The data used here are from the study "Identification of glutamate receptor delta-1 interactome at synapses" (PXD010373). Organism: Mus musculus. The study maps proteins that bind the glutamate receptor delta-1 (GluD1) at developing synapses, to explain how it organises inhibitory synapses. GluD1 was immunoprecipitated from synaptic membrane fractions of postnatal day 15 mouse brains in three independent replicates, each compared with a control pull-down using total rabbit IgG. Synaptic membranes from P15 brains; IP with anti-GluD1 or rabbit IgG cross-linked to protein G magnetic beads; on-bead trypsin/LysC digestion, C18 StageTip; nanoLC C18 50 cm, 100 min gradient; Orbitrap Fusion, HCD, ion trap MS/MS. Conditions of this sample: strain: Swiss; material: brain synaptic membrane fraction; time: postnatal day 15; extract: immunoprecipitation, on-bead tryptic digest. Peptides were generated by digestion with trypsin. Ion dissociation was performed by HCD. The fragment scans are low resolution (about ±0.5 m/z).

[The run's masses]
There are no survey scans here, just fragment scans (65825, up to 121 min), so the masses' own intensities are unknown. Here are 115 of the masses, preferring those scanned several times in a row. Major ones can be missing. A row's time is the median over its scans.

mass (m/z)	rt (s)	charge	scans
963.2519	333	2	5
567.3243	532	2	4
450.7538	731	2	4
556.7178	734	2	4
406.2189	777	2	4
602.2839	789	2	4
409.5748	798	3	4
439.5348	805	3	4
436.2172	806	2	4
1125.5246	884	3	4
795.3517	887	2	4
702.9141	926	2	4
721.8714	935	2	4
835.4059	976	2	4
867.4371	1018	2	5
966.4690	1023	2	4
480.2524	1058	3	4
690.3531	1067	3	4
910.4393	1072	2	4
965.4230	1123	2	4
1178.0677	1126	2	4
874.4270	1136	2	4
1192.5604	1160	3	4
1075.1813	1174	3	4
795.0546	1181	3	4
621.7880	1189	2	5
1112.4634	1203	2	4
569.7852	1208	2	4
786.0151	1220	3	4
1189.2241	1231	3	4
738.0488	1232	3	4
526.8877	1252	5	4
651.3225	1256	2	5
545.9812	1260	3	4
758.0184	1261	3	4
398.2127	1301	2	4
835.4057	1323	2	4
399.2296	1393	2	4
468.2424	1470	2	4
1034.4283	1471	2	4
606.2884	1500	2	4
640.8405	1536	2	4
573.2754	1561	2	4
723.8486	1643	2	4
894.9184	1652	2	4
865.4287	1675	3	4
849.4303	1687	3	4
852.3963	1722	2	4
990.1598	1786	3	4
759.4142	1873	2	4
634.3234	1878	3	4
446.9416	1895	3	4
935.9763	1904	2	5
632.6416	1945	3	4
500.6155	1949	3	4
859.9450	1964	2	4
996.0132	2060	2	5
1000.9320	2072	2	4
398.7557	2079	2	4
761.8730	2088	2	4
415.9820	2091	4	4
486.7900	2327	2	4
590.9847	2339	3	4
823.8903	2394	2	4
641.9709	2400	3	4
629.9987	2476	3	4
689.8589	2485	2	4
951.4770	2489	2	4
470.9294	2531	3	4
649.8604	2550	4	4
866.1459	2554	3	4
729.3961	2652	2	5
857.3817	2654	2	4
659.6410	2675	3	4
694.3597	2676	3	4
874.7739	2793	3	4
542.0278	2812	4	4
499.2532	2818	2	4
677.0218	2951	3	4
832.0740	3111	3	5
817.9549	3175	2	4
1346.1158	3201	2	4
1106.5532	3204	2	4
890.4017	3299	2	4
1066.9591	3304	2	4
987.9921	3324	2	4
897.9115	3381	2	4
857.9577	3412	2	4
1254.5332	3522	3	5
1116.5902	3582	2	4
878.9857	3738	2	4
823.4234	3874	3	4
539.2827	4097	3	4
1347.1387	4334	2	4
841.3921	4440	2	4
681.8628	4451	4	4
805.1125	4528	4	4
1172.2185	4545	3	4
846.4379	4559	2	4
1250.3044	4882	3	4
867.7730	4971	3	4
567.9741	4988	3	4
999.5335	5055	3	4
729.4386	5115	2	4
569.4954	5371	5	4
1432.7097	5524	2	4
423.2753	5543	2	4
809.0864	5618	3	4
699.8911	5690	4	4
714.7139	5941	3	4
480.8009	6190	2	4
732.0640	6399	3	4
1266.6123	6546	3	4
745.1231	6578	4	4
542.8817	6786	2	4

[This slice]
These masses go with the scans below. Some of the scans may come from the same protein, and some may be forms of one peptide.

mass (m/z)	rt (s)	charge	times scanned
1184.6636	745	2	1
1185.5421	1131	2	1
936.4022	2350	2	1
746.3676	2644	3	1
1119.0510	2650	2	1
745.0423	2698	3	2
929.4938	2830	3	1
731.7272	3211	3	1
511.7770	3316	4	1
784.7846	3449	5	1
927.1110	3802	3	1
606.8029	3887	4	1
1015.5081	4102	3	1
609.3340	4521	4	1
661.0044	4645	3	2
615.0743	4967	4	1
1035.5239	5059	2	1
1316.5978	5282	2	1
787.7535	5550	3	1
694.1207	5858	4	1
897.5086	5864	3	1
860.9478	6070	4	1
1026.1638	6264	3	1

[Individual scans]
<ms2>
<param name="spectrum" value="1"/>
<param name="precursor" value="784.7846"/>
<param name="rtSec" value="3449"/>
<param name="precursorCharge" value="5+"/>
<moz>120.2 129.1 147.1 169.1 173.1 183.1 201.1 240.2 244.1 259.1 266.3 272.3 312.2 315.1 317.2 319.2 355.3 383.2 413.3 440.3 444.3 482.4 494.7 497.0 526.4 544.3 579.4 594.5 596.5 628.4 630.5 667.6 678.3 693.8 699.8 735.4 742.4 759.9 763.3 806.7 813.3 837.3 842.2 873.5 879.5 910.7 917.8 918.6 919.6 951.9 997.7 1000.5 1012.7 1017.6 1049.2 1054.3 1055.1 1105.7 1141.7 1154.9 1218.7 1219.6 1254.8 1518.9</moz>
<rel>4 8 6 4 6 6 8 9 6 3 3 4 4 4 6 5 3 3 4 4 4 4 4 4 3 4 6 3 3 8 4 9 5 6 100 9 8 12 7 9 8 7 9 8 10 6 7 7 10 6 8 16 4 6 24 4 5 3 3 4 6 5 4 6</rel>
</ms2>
Peptide candidates:
#1 VTVDQAEEPTVDQAEEAISSHAPDLKENGIDTEKPR with an M+1 precursor: probable
Protein: A-kinase anchor protein 5 (Akap5, D3YVF0)
Peak labels: 879.5 (y24+++), 842.2 (y15++), 873.5 (y24-H2O+++ or y24-NH3+++), 742.4 (b14++), 201.1 (b2), 997.7 (y18++), 910.7 (y16++), 183.1 (b2-H2O), 173.1 (a2), 1218.7 (y22++), 630.5 (y5), 1054.3 (y19++), 383.2 (y3-NH3)

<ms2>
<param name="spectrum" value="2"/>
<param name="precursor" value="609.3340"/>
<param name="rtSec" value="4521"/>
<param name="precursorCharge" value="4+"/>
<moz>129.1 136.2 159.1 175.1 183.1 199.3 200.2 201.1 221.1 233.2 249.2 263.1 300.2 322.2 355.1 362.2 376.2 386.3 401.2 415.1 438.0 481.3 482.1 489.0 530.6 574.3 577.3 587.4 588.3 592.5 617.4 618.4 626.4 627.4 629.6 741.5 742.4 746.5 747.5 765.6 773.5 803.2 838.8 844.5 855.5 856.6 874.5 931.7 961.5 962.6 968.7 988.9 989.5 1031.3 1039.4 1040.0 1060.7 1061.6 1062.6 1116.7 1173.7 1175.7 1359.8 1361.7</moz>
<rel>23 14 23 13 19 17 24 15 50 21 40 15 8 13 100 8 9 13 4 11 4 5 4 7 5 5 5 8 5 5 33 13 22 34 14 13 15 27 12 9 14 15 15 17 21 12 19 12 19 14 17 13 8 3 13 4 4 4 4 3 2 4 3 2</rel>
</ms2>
Peptide candidates:
#1 AQWYLDKGIGELVSKEPFVVR: confident
Protein: Exonuclease 3'-5' domain-containing protein 2 (Exd2, Q8VEG4)
Peak labels: 355.1 (y3-H2O), 617.4 (y5), 746.5 (y6), 200.2 (b2), 159.1 (immonium W), 961.5 (y8), 183.1 (b2-NH3), 874.5 (y7), 136.2 (immonium Y), 629.6 (y17+++), 618.4 (y5 isotope), 386.3 (b3), 175.1 (y1), 747.5 (y6 isotope), 765.6 (y14++), 587.4 (y10++), 481.3 (y8++), 1060.7 (y9), 438.0 (y7++), 1359.8 (y12), 1173.7 (y10)

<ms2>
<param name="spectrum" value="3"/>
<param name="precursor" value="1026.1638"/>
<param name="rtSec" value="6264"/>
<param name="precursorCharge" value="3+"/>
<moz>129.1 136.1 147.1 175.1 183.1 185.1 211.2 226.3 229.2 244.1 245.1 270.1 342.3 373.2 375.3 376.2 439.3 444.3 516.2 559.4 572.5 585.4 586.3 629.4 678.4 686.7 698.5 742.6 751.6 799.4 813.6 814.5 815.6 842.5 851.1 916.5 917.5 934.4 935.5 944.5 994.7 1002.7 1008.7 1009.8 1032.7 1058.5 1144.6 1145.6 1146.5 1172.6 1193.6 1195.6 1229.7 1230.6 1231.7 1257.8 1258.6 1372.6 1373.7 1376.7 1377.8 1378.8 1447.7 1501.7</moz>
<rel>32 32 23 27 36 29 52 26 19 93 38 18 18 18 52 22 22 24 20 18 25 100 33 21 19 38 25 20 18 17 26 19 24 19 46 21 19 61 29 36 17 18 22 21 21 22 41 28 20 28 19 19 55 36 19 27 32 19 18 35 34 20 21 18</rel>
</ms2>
Peptide candidates:
#1 NGATGPHSPDPLLDEQAFGDLMDLPIMPK: confident
Protein: Cdc42 effector protein 4 (Cdc42ep4, Q9JM96)
Peak labels: 585.4 (y5), 244.1 (y2), 934.4 (b10), 1229.7 (y11), 375.3 (y3), 851.1 (b17++), 1144.6 (b12), 686.7 (b14++), 944.5 (y8), 1230.6 (y11 isotope), 1376.7 (y12), 1377.8 (y12 isotope), 586.3 (y5 isotope), 129.1 (y1-H2O), 935.5 (b10 isotope), 1145.6 (b12 isotope), 1172.6 (y10), 1257.8 (b13), 813.6 (y7), 226.3 (y2-H2O or b3-NH3), 698.5 (y6), 815.6 (b16++), 147.1 (y1), 916.5 (b10-H2O), 1447.7 (y13), 629.4 (b13++), 742.6 (b15-H2O++), 516.2 (b11++), 1372.6 (b14), 751.6 (b15++), 1373.7 (b14 isotope), 1501.7 (b15), 373.2 (a5)

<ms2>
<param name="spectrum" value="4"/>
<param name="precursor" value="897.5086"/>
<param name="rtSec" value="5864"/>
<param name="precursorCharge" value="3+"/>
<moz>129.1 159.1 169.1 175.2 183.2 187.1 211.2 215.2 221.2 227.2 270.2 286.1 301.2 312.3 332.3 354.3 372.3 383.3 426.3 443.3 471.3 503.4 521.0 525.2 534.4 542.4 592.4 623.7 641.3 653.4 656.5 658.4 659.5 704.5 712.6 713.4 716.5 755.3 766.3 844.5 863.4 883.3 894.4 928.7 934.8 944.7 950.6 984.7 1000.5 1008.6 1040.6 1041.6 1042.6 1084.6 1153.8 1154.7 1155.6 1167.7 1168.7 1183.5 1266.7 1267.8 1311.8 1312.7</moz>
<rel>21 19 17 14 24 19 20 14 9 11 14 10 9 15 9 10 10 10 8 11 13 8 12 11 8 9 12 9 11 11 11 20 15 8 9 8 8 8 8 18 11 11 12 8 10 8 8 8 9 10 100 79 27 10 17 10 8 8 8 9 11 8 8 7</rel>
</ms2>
Peptide candidates:
#1 AGATAVSTPLTNVQILLPVGEPVTSVR: confident
Protein: F-BAR domain only protein 1 (Fcho1, Q8K285)
Peak labels: 1040.6 (y10), 1041.6 (y10 isotope), 129.1 (b2), 658.4 (y6), 844.5 (y8), 1153.8 (y11), 175.2 (y1), 471.3 (b6), 592.4 (b13++), 521.0 (y10++), 443.3 (a6), 641.3 (b8-H2O or y6-NH3), 1266.7 (y12), 656.5 (b14++), 354.3 (b5-H2O), 372.3 (b5), 1154.7 (y11 isotope), 1084.6 (b12), 301.2 (b4), 1311.8 (b14), 1267.8 (y12 isotope), 1312.7 (b14 isotope)

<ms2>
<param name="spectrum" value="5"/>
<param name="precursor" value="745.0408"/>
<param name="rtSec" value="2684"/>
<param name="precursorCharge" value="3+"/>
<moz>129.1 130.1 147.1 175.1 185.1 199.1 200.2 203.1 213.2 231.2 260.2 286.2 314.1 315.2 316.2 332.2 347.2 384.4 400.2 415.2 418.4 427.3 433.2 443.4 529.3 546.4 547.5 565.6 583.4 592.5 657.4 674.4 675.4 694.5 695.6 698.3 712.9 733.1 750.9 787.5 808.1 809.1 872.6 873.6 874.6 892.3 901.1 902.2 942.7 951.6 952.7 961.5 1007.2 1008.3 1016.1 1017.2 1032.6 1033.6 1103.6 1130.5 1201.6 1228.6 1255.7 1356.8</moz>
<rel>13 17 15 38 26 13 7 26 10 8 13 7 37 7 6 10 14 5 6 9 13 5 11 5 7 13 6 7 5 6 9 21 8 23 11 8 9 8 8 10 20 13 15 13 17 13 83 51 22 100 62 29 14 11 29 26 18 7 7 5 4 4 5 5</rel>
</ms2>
Peptide candidates:
#1 DSETGENIRQAASSLQQASLK: confident
Protein: Stress-70 protein, mitochondrial (Hspa9, P38647)
Peak labels: 951.6 (y18++), 901.1 (y17++), 175.1 (a2), 314.1 (b3-H2O), 1016.1 (y19++), 961.5 (y9), 185.1 (b2-H2O), 203.1 (b2), 694.5 (y13++), 942.7 (y18-H2O++), 674.4 (y6), 808.1 (y15++), 1032.6 (y10), 874.6 (y8), 130.1 (y1-NH3), 147.1 (y1), 872.6 (y16++), 347.2 (y3), 1007.2 (y19-H2O++), 418.4 (y4), 129.1 (y1-H2O), 260.2 (y2), 546.4 (y5), 433.2 (b4), 332.2 (b3), 787.5 (y7), 415.2 (b4-H2O), 657.4 (y6-NH3), 733.1 (b7), 750.9 (y14++), 675.4 (y6 isotope), 529.3 (y5-NH3), 565.6 (b10++), 1033.6 (y10 isotope), 1103.6 (y11), 592.5 (b11-H2O++), 400.2 (y4-H2O), 547.5 (y5 isotope), 1130.5 (b10), 1201.6 (b11)

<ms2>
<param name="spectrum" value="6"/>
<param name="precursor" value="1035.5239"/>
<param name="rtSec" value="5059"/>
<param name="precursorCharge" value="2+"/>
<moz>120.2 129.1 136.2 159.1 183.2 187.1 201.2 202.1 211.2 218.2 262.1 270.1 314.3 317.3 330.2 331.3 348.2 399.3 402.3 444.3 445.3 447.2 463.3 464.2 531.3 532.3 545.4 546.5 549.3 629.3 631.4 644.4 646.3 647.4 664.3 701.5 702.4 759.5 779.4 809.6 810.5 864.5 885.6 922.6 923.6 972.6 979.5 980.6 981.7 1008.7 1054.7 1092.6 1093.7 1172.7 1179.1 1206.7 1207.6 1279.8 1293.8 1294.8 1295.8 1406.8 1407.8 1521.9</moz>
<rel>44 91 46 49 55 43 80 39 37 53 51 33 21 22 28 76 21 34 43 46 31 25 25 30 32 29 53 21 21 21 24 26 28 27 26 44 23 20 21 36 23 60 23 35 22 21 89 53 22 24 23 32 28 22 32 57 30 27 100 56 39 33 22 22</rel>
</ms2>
Peptide candidates:
#1 EAFNSDLSNIDYGVTILAK: confident
Protein: Protocadherin Fat 3 (Fat3, Q8BNA6)
Peak labels: 1293.8 (y12), 129.1 (y1-H2O), 979.5 (y9), 201.2 (b2), 331.3 (y3), 864.5 (y8), 1206.7 (y11), 1294.8 (y12 isotope), 545.4 (y5), 218.2 (y2), 980.6 (y9 isotope), 136.2 (immonium Y), 444.3 (y4), 120.2 (immonium F), 701.5 (y7), 1406.8 (y13), 531.3 (b5-H2O), 1092.6 (y10), 1207.6 (y11 isotope), 330.2 (b3-H2O), 1093.7 (y10 isotope), 646.3 (b6-H2O), 664.3 (b6), 644.4 (y6), 702.4 (y7 isotope), 1407.8 (y13 isotope), 1521.9 (y14), 314.3 (y3-NH3), 546.5 (y5 isotope), 549.3 (b5), 348.2 (b3), 759.5 (b7-H2O)

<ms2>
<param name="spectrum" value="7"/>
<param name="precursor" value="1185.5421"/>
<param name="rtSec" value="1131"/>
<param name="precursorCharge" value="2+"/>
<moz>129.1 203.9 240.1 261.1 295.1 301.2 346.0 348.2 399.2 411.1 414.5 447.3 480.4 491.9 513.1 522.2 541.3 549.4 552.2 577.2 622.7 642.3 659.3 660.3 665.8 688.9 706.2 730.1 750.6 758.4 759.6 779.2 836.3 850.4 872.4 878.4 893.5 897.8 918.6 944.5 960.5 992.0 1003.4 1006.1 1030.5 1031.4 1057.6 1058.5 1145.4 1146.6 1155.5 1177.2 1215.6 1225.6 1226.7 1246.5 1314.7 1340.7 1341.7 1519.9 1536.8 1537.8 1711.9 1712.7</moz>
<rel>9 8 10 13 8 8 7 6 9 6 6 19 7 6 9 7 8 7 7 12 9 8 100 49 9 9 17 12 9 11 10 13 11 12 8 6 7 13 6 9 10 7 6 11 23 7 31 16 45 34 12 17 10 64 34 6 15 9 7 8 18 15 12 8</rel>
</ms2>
Peptide candidates:
#1 GGDMSEEKPVDPAPTTVPDGENK: confident
Protein: Thioredoxin-related transmembrane protein 2 (Tmx2, Q9D710)
Peak labels: 659.3 (y6), 1225.6 (y12), 660.3 (y6 isotope), 1145.4 (b11), 1226.7 (y12 isotope), 1057.6 (y10), 1030.5 (b10), 447.3 (y4), 1536.8 (y15), 706.2 (b7), 1058.5 (y10 isotope), 1537.8 (y15 isotope), 261.1 (y2), 1711.9 (b17), 577.2 (b6), 758.4 (y7), 960.5 (y9), 129.1 (y1-H2O), 1340.7 (y13), 642.3 (y6-NH3), 1712.7 (b17 isotope), 1341.7 (y13 isotope), 549.4 (a6), 1031.4 (b10 isotope)

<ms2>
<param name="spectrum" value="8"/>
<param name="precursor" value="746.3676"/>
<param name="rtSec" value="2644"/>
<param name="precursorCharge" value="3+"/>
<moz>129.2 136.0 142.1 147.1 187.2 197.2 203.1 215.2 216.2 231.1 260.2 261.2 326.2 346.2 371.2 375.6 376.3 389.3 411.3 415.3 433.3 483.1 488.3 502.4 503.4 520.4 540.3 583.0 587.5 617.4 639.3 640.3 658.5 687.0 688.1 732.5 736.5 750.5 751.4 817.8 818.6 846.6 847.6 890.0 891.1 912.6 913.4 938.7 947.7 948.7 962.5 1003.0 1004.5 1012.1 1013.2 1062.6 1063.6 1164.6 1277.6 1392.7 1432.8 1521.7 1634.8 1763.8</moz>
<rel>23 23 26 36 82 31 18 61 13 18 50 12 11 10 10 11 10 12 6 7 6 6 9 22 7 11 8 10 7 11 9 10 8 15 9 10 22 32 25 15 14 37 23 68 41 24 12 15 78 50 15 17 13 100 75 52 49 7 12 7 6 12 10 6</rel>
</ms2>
Peptide candidates:
#1 LTEDSGYVRVQGEADDLEIK: confident
Protein: A-kinase anchor protein 5 (Akap5, D3YVF0)
Peak labels: 1012.1 (y18++), 187.2 (a2), 947.7 (y17++), 890.0 (y16++), 215.2 (b2), 1062.6 (y19++), 260.2 (y2), 846.6 (y15++), 147.1 (y1), 197.2 (b2-H2O), 136.0 (immonium Y), 129.2 (y1-H2O), 502.4 (y4), 736.5 (y13++), 1003.0 (y18-H2O++), 687.0 (y12++), 817.8 (y14++), 938.7 (y17-H2O++), 1004.5 (b9-NH3), 389.3 (y3), 617.4 (y5), 326.2 (b3-H2O), 732.5 (y6), 371.2 (y3-H2O), 1634.8 (y14), 503.4 (y4 isotope), 433.3 (b8++)

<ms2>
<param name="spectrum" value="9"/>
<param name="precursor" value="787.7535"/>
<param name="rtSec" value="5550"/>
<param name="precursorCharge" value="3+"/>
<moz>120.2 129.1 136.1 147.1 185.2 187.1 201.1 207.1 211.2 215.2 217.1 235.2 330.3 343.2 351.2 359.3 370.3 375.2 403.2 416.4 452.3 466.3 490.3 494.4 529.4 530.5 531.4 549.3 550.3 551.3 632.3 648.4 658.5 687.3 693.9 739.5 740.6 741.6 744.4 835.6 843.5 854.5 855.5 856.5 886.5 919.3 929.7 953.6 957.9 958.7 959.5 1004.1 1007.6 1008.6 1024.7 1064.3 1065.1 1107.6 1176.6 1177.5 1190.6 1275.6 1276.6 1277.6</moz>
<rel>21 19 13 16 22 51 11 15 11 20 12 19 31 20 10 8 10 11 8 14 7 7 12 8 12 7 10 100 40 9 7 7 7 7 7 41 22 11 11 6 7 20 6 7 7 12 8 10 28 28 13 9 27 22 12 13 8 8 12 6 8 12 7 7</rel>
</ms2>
Peptide candidates:
#1 FSIVGGDRDNEFAVDPILGLVK: confident
Protein: Protocadherin Fat 3 (Fat3, Q8BNA6)
Peak labels: 739.5 (y7), 330.3 (b3-H2O), 957.9 (y18++), 1007.6 (y19++ or y10-NH3), 740.6 (y7 isotope), 854.5 (y8), 235.2 (b2), 129.1 (y1-H2O), 147.1 (y1), 207.1 (a2), 416.4 (y4), 1064.3 (y20++), 529.4 (y5), 1024.7 (y10), 217.1 (b2-H2O), 531.4 (b10++), 953.6 (y9), 370.3 (y7++), 1190.6 (b11), 929.7 (y17++), 359.3 (y3), 1107.6 (y21++), 843.5 (y15++), 648.4 (a7), 855.5 (y8 isotope)

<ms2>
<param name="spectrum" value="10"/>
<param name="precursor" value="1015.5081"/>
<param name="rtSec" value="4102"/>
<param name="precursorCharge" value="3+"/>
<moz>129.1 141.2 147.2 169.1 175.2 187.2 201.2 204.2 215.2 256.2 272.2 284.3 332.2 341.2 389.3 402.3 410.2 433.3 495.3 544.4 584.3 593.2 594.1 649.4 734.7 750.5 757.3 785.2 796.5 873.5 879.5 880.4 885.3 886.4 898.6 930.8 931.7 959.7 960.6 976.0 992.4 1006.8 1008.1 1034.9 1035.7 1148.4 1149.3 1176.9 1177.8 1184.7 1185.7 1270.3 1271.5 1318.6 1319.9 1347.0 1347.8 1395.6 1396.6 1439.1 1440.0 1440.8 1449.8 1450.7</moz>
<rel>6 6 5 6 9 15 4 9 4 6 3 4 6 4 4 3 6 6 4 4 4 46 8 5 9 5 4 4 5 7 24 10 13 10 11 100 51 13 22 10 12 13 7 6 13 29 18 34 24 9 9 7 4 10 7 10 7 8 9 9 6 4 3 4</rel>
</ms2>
Peptide candidates:
#1 APSPGPWGPEGGADSLTPADPTREGLAATLR: confident
Protein: F-BAR domain only protein 1 (Fcho1, Q8K285)
Peak labels: 930.8 (b20++ or y28+++), 593.2 (y11++), 1176.9 (y24++), 1148.4 (y23++), 879.5 (y26+++), 885.3 (y17++), 959.7 (y29+++), 1006.8 (y20++), 1347.0 (y27++), 1318.6 (y26++), 175.2 (y1), 1439.1 (y29++), 1184.7 (y11), 734.7 (y14++), 1395.6 (y28++), 256.2 (b3), 141.2 (a2), 169.1 (b2), 1034.9 (y21++), 410.2 (b5), 750.5 (b8), 544.4 (y10++), 389.3 (y3), 1450.7 (y14-NH3), 1449.8 (y14-H2O)

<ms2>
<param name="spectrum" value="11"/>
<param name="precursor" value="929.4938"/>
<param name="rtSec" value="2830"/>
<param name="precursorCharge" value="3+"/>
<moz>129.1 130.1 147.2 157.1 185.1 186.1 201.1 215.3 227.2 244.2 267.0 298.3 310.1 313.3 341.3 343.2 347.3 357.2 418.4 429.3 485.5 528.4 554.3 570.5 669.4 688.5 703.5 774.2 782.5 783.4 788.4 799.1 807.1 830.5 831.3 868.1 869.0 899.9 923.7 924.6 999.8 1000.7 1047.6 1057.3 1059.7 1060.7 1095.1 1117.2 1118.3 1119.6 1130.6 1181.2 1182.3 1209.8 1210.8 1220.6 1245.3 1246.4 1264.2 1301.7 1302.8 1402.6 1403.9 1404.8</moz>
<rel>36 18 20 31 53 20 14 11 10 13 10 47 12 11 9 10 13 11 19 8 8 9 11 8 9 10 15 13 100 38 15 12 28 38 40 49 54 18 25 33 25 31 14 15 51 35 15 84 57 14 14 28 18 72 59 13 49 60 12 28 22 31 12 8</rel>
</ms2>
Against scan 5, the neutral mass is about 553.36 Da heavier. Recurring here: scan 5's y1, y3 and y4.
Peptide candidates:
#1 ALLAGKDSETGENIRQAASSLQQASLK: probable
Protein: Stress-70 protein, mitochondrial (Hspa9, P38647)
Peak labels: 1117.2 (y21++), 1209.8 (y23++), 869.0 (b17-H2O++), 185.1 (b2), 1059.7 (y20++), 868.1 (y25+++), 1245.3 (y24++), 298.3 (b3), 830.5 (y24+++), 129.1 (y1-H2O), 157.1 (a2), 1000.7 (b20++), 807.1 (y23+++), 1301.7 (y25++), 1181.2 (y22++), 923.7 (p-H2O+++), 147.2 (y1), 418.4 (y4), 1057.3 (b21++), 347.3 (y3), 1220.6 (b24++), 1264.2 (b25++), 799.1 (y15-H2O++), 554.3 (b6), 341.3 (a4), 669.4 (b7), 528.4 (y5-H2O)

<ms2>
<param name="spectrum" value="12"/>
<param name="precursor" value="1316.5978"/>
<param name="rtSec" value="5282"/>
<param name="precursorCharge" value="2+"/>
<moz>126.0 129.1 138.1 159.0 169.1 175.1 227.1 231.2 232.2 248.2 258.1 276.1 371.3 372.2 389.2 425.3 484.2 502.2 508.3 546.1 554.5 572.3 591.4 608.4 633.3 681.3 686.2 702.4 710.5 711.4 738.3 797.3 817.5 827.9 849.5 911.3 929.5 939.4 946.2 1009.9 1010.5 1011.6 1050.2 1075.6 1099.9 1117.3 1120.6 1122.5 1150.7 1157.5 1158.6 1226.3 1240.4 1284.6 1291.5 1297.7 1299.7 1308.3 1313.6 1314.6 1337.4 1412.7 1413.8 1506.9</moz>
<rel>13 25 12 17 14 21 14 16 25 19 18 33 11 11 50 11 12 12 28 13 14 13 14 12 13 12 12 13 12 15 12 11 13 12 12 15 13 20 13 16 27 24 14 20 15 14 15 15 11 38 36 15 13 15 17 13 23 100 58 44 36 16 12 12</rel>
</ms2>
Peptide candidates:
#1 QFLISMENEQVGVFANDSDFEGR: confident
Protein: A-kinase anchor protein 5 (Akap5, D3YVF0)
Peak labels: 1313.6 (y12), 389.2 (b3), 1314.6 (y12 isotope), 1157.5 (y10), 276.1 (b2), 508.3 (y4), 1010.5 (y9), 232.2 (y2), 175.1 (y1), 939.4 (y8), 1075.6 (b9-NH3), 248.2 (a2), 258.1 (b2-H2O), 1412.7 (y13), 1122.5 (y20++), 572.3 (b5-NH3), 702.4 (b6-H2O), 1413.8 (y13 isotope), 710.5 (y6), 502.2 (b4), 849.5 (b7), 372.2 (b3-NH3), 371.3 (b3-H2O)

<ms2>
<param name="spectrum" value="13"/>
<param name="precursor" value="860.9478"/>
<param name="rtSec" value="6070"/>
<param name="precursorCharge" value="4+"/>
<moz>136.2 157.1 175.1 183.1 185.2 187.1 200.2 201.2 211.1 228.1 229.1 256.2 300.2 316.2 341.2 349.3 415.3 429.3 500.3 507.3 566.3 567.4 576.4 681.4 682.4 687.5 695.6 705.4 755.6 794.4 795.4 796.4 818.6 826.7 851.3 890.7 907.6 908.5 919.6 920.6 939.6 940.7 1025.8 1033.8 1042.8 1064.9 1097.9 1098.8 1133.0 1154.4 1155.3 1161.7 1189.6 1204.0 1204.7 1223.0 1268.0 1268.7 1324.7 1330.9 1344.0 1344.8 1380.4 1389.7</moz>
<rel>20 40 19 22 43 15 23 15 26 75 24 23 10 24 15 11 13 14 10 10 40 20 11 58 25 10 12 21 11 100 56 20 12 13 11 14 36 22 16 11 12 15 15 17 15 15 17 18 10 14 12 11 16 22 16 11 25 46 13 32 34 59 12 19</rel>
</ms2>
Peptide candidates:
#1 LNLGEEVPVIIHRDNIISDYDQIIDYVER: probable
Protein: Ganglioside-induced differentiation-associated protein 1-like 1 (Gdap1l1, Q8VE33)
Peak labels: 794.4 (y6), 228.1 (b2), 681.4 (y5), 795.4 (y6 isotope), 157.1 (y1-H2O), 566.3 (y4), 907.6 (y7), 1344.0 (y22++), 211.1 (b2-NH3), 682.4 (y5 isotope), 1268.0 (b22++), 200.2 (a2), 908.5 (y7 isotope), 1204.0 (b21++), 567.4 (y4 isotope), 136.2 (immonium Y), 175.1 (y1), 919.6 (y15-H2O++), 1064.9 (b19++), 341.2 (b3), 755.6 (b7 or y18+++), 1133.0 (y18++)

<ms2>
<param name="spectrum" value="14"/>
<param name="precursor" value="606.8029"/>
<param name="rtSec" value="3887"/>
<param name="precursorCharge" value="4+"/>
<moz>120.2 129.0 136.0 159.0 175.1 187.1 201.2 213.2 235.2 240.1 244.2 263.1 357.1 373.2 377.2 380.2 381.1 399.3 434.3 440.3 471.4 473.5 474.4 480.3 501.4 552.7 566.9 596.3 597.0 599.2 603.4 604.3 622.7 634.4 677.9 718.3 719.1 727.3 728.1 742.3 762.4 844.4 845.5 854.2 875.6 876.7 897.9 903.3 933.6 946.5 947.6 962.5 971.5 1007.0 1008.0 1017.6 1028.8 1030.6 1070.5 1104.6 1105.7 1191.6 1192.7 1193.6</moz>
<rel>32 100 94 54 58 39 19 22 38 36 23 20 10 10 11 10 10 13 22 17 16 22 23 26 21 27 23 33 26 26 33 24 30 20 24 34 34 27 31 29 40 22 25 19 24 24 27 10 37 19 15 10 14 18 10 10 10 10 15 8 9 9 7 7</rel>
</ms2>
Peptide candidates:
#1 EKPGPLDFDAYSSAALQEAMKR: confident
Protein: F-BAR domain only protein 1 (Fcho1, Q8K285)
Peak labels: 136.0 (immonium Y), 175.1 (y1), 762.4 (y6), 240.1 (b2-H2O), 596.3 (y11++), 120.2 (immonium F), 677.9 (y12++), 875.6 (y7), 434.3 (y3), 844.4 (y15++), 634.4 (y5), 946.5 (y8), 1007.0 (y18++), 1070.5 (b10), 971.5 (a9), 1017.6 (y9), 1191.6 (y11), 1104.6 (y10), 1192.7 (y11 isotope)

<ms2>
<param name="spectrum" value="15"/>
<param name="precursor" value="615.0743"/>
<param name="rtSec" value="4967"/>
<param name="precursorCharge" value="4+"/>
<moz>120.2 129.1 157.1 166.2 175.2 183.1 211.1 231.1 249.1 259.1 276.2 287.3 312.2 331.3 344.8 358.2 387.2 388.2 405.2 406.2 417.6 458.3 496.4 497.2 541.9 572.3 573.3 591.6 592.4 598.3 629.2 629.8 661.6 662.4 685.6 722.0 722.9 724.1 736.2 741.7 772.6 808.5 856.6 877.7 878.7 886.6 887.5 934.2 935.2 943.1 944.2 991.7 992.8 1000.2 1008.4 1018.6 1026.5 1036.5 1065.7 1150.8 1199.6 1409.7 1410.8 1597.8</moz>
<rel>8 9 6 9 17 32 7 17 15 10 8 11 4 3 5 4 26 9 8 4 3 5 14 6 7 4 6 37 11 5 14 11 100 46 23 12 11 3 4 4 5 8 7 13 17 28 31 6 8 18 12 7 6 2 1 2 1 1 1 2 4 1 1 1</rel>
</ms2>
Peptide candidates:
#1 EFQAPIGSEEGLRLLEDLERR: confident
Protein: Exonuclease 3'-5' domain-containing protein 2 (Exd2, Q8VEG4)
Peak labels: 661.6 (y17+++), 591.6 (y15+++), 886.6 (y15++), 387.2 (b3-H2O), 685.6 (y11++), 943.1 (b17++ or y16++), 231.1 (y3++), 175.2 (y1), 249.1 (a2), 629.2 (y16+++), 877.7 (y15-H2O++), 629.8 (b12++), 287.3 (y4++ or b5++), 259.1 (b2-H2O), 166.2 (y2++), 120.2 (immonium F), 405.2 (b3), 991.7 (y17++), 157.1 (y1-H2O), 344.8 (y5++), 458.3 (b4-H2O), 1199.6 (y9), 331.3 (y2)

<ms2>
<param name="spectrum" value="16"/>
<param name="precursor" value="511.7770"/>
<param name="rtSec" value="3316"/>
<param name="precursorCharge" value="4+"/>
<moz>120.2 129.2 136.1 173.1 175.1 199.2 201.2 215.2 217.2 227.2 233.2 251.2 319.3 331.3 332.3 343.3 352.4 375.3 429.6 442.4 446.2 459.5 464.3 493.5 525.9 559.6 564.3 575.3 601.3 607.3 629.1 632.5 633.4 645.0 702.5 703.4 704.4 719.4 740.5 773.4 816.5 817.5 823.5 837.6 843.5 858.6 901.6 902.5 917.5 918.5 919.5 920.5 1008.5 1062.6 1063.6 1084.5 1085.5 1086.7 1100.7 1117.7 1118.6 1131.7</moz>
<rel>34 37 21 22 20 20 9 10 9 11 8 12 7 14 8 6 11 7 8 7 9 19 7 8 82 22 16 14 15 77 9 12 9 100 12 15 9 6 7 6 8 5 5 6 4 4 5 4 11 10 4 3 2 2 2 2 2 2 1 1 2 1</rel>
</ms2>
Peptide candidates:
#1 YKGIFNGFSITLKEDGVR: confident
Protein: Solute carrier family 25 member 3 (Slc25a3, Q8VEM8)
Peak labels: 120.2 (immonium F), 559.6 (y10++), 136.1 (immonium Y), 175.1 (y1), 459.5 (y8++), 564.3 (b10++), 703.4 (y6), 331.3 (y3), 575.3 (y5), 917.5 (y8), 352.4 (y6++), 446.2 (y4), 816.5 (y7), 464.3 (b8++), 817.5 (y7 isotope), 1117.7 (y10)

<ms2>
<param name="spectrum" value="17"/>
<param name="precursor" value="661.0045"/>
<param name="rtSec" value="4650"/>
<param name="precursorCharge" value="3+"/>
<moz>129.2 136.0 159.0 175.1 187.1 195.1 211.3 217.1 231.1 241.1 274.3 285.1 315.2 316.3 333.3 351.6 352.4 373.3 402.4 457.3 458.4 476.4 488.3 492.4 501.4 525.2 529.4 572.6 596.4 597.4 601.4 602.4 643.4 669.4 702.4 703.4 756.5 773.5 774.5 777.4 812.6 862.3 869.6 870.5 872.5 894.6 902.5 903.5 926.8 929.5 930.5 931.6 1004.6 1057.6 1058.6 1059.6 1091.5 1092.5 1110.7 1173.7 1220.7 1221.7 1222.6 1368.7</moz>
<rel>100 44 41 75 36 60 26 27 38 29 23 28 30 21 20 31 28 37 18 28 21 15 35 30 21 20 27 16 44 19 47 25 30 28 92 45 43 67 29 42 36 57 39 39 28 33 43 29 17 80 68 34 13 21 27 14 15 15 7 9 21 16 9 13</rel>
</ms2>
Peptide candidates:
#1 EEGLNAFYKGVAPLWMR: confident
Protein: Solute carrier family 25 member 3 (Slc25a3, Q8VEM8)
Peak labels: 702.4 (y5), 929.5 (y8), 175.1 (y1), 773.5 (y6), 862.3 (y15++), 703.4 (y5 isotope), 136.0 (immonium Y), 159.0 (immonium W), 231.1 (a2), 492.4 (y3), 774.5 (y6 isotope), 241.1 (b2-H2O), 872.5 (y7), 529.4 (y9++), 1057.6 (y9), 1220.7 (y10), 525.2 (b5-H2O), 926.8 (y16++), 1221.7 (y10 isotope), 1091.5 (b10-H2O)

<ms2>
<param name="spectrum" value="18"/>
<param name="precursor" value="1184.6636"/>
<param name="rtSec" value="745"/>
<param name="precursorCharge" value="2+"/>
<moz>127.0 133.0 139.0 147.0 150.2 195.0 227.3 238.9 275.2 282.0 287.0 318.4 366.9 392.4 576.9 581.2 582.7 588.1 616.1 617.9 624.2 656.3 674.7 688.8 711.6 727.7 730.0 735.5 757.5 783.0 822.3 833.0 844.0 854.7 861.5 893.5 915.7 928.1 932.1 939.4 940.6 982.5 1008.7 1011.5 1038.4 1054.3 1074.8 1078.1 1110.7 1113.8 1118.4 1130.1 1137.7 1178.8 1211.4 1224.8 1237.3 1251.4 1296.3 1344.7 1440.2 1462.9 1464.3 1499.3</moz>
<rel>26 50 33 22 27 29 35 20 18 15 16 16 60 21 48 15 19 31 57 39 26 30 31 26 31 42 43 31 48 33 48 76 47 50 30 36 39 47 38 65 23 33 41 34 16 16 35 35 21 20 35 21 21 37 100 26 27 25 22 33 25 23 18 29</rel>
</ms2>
Peptide candidates: unidentified

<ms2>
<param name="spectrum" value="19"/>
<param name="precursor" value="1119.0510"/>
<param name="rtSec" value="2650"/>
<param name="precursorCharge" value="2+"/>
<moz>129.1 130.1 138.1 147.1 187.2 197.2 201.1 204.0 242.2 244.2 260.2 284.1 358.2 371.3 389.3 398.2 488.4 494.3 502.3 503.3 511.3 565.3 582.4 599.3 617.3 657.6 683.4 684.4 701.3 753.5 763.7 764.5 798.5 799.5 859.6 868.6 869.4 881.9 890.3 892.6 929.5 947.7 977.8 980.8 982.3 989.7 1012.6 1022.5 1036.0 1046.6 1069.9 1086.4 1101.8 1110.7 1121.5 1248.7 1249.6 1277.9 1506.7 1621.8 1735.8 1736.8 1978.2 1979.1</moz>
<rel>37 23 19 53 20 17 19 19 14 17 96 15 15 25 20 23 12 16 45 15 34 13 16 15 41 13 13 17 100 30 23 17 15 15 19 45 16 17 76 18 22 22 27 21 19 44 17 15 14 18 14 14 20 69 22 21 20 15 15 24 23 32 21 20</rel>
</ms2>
The same neutral mass as scan 8, at another charge and at about the same time. Recurring here: scan 8's y1, y2, y3, y4, y5, y16++ and y17++.
Peptide candidates:
#1 LTEDSGYVRVQGEADDLEIK: probable
Protein: A-kinase anchor protein 5 (Akap5, D3YVF0)
Peak labels: 260.2 (y2), 890.3 (y16++), 147.1 (y1), 868.6 (b16++), 502.3 (y4), 989.7 (b18++ or y9), 617.3 (y5), 129.1 (y1-H2O), 753.5 (b14++), 371.3 (y3-H2O), 1735.8 (b16), 947.7 (y17++), 1248.7 (b11), 1249.6 (b11 isotope), 389.3 (y3), 187.2 (a2), 197.2 (b2-H2O), 599.3 (y5-H2O), 503.3 (y4 isotope), 242.2 (y2-H2O)

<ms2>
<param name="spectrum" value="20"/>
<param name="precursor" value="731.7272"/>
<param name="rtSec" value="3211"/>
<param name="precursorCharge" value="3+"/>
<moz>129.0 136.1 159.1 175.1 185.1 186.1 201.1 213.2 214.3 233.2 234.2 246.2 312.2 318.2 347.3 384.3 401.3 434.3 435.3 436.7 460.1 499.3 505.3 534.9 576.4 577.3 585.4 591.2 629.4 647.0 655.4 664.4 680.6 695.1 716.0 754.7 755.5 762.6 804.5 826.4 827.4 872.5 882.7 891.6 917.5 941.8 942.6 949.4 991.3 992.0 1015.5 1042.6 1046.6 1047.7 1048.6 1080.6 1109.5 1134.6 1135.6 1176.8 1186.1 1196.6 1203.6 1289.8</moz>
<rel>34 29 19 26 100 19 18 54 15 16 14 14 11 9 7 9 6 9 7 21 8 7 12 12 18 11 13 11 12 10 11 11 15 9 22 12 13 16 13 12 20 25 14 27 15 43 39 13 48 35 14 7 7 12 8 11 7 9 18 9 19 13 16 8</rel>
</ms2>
Peptide candidates:
#1 VIVTEEYANEKELVAASLSK: confident
Protein: Cholesterol transporter ABCA5 (Abca5, Q8K448)
Peak labels: 185.1 (a2), 213.2 (b2), 991.3 (y18++), 941.8 (y17++), 129.0 (y1-H2O), 136.1 (immonium Y), 576.4 (y6), 917.5 (y9), 680.6 (y13++), 826.4 (y15++), 1047.7 (y19++), 505.3 (y5), 312.2 (b3), 434.3 (y4), 347.3 (y3)

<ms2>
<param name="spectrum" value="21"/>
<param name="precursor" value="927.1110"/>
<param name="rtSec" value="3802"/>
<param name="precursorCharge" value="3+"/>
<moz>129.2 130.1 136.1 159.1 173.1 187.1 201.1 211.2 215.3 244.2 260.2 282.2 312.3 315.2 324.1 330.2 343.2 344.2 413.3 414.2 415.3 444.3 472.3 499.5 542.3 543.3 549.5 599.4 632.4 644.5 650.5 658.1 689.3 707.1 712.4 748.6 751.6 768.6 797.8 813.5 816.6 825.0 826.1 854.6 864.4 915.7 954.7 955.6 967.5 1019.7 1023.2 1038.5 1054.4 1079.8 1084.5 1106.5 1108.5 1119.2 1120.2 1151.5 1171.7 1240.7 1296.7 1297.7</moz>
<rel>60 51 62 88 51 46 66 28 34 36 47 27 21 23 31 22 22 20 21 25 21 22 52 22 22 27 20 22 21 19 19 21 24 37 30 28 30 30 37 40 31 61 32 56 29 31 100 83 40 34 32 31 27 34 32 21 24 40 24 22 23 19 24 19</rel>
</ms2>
Peptide candidates:
#1 VTVDQAEEPTVDQAEEAISSHAPDLK: confident
Protein: A-kinase anchor protein 5 (Akap5, D3YVF0)
Peak labels: 954.7 (y18++), 201.1 (b2), 129.2 (y1-H2O), 472.3 (y4), 173.1 (a2), 260.2 (y2), 967.5 (y9), 1119.2 (y21++ or b21++), 707.1 (b13++), 1038.5 (y10), 748.6 (y14++), 282.2 (b3-H2O), 543.3 (y5 or b5), 1296.7 (y12), 1151.5 (b11-H2O), 499.5 (y14+++), 1297.7 (y12 isotope), 1240.7 (y23++)

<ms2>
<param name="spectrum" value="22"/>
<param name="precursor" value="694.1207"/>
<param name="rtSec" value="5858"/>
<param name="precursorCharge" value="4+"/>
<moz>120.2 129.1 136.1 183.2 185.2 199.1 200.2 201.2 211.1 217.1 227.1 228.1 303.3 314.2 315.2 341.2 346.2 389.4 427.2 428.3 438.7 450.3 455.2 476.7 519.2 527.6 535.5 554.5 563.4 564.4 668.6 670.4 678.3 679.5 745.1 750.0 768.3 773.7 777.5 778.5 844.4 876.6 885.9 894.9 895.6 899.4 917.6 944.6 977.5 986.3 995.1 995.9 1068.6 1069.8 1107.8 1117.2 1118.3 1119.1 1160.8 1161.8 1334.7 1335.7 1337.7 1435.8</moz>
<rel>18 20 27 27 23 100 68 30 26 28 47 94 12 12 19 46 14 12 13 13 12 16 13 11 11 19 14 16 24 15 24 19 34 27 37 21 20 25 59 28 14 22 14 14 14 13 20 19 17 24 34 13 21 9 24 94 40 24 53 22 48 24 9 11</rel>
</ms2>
Peptide candidates:
#1 ILNLSPFTVTDHTPMETVVDIFRK: confident
Protein: H(+)/Cl(-) exchange transporter 4 (Clcn4, Q61418)
Peak labels: 199.1 (a2), 1117.2 (y19++), 777.5 (y6), 1160.8 (y20++), 1334.7 (y11), 227.1 (b2), 341.2 (b3), 745.1 (y19+++), 995.1 (y17++), 678.3 (y5), 778.5 (y6 isotope), 563.4 (y4), 1335.7 (y11 isotope), 876.6 (y7), 1068.6 (y18++ or b10-H2O), 129.1 (y1-H2O), 944.6 (y16++), 120.2 (immonium F), 977.5 (y8), 450.3 (y3), 844.4 (y14++), 894.9 (y15++), 899.4 (b16++), 303.3 (y2), 389.4 (y6++), 1435.8 (y12)

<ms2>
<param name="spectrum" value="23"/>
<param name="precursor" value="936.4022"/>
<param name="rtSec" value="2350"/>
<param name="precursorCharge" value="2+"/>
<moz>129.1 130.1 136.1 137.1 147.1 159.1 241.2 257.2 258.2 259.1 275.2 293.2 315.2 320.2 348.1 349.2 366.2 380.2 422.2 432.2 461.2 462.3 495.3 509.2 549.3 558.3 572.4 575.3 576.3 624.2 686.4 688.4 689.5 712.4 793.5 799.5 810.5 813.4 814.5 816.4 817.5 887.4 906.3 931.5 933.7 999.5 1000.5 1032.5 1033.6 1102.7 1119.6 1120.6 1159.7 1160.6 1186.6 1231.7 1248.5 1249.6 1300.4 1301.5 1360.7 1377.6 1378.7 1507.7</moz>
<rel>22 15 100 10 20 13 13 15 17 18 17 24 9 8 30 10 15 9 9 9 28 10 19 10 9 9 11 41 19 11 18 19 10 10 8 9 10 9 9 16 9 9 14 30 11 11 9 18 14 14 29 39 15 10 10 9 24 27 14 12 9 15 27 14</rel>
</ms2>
Peptide candidates:
#1 DSYEEESTDQINWQK: confident
Protein: Exonuclease 3'-5' domain-containing protein 2 (Exd2, Q8VEG4)
Peak labels: 136.1 (immonium Y), 575.3 (y4), 931.5 (y7), 348.1 (b3-H2O), 1119.6 (y9), 461.2 (y3), 1248.5 (y10), 129.1 (y1-H2O), 147.1 (y1), 576.3 (y4 isotope), 688.4 (y5), 495.3 (b4), 1032.5 (y8), 275.2 (y2), 258.2 (y2-NH3), 816.4 (y6), 366.2 (b3), 257.2 (y2-H2O), 1377.6 (y11), 1033.6 (y8 isotope), 159.1 (immonium W), 624.2 (b5), 689.5 (y5 isotope), 462.3 (y3 isotope), 1360.7 (y11-NH3), 817.5 (y6 isotope), 558.3 (y4-NH3)

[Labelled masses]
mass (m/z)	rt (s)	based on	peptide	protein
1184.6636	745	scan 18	no label	-
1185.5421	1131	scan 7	GGDMSEEKPVDPAPTTVPDGENK	Tmx2
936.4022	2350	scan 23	DSYEEESTDQINWQK	Exd2
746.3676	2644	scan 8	LTEDSGYVRVQGEADDLEIK	Akap5
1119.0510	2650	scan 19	LTEDSGYVRVQGEADDLEIK	Akap5
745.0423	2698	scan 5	DSETGENIRQAASSLQQASLK	Hspa9
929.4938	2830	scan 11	ALLAGKDSETGENIRQAASSLQQASLK	Hspa9
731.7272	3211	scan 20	VIVTEEYANEKELVAASLSK	Abca5
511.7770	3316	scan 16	YKGIFNGFSITLKEDGVR	Slc25a3
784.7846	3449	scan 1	VTVDQAEEPTVDQAEEAISSHAPDLKENGIDTEKPR with an M+1 precursor	Akap5
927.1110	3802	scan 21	VTVDQAEEPTVDQAEEAISSHAPDLK	Akap5
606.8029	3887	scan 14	EKPGPLDFDAYSSAALQEAMKR	Fcho1
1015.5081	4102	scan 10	APSPGPWGPEGGADSLTPADPTREGLAATLR	Fcho1
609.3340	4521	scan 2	AQWYLDKGIGELVSKEPFVVR	Exd2
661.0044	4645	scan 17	EEGLNAFYKGVAPLWMR	Slc25a3
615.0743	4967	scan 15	EFQAPIGSEEGLRLLEDLERR	Exd2
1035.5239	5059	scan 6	EAFNSDLSNIDYGVTILAK	Fat3
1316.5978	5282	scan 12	QFLISMENEQVGVFANDSDFEGR	Akap5
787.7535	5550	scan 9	FSIVGGDRDNEFAVDPILGLVK	Fat3
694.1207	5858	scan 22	ILNLSPFTVTDHTPMETVVDIFRK	Clcn4
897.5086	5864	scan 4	AGATAVSTPLTNVQILLPVGEPVTSVR	Fcho1
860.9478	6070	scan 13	LNLGEEVPVIIHRDNIISDYDQIIDYVER	Gdap1l1
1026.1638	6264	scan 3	NGATGPHSPDPLLDEQAFGDLMDLPIMPK	Cdc42ep4

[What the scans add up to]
- Scans 1, 8, 12, 19 and 21: 4 peptides of A-kinase anchor protein 5 (Akap5, D3YVF0). These scans cover residues 138-157, 611-646 and 679-701 of its 745 residues.
- Scans 2, 15 and 23: 3 peptides of Exonuclease 3'-5' domain-containing protein 2 (Exd2, Q8VEG4). These scans cover residues 294-308, 405-425 and 509-529 of its 650 residues.
- Scans 4, 10 and 14: 3 peptides of F-BAR domain only protein 1 (Fcho1, Q8K285). These scans cover residues 261-282, 516-546 and 760-786 of its 873 residues.
- Scans 5 and 11: 2 peptides of Stress-70 protein, mitochondrial (Hspa9, P38647). These scans cover residues 620-646 of its 679 residues.
- Scans 6 and 9: 2 peptides of Protocadherin Fat 3 (Fat3, Q8BNA6). These scans cover residues 2142-2160 and 3377-3398 of its 4555 residues.
- Scans 16 and 17: 2 peptides of Solute carrier family 25 member 3 (Slc25a3, Q8VEM8). These scans cover residues 95-112 and 205-221 of its 357 residues.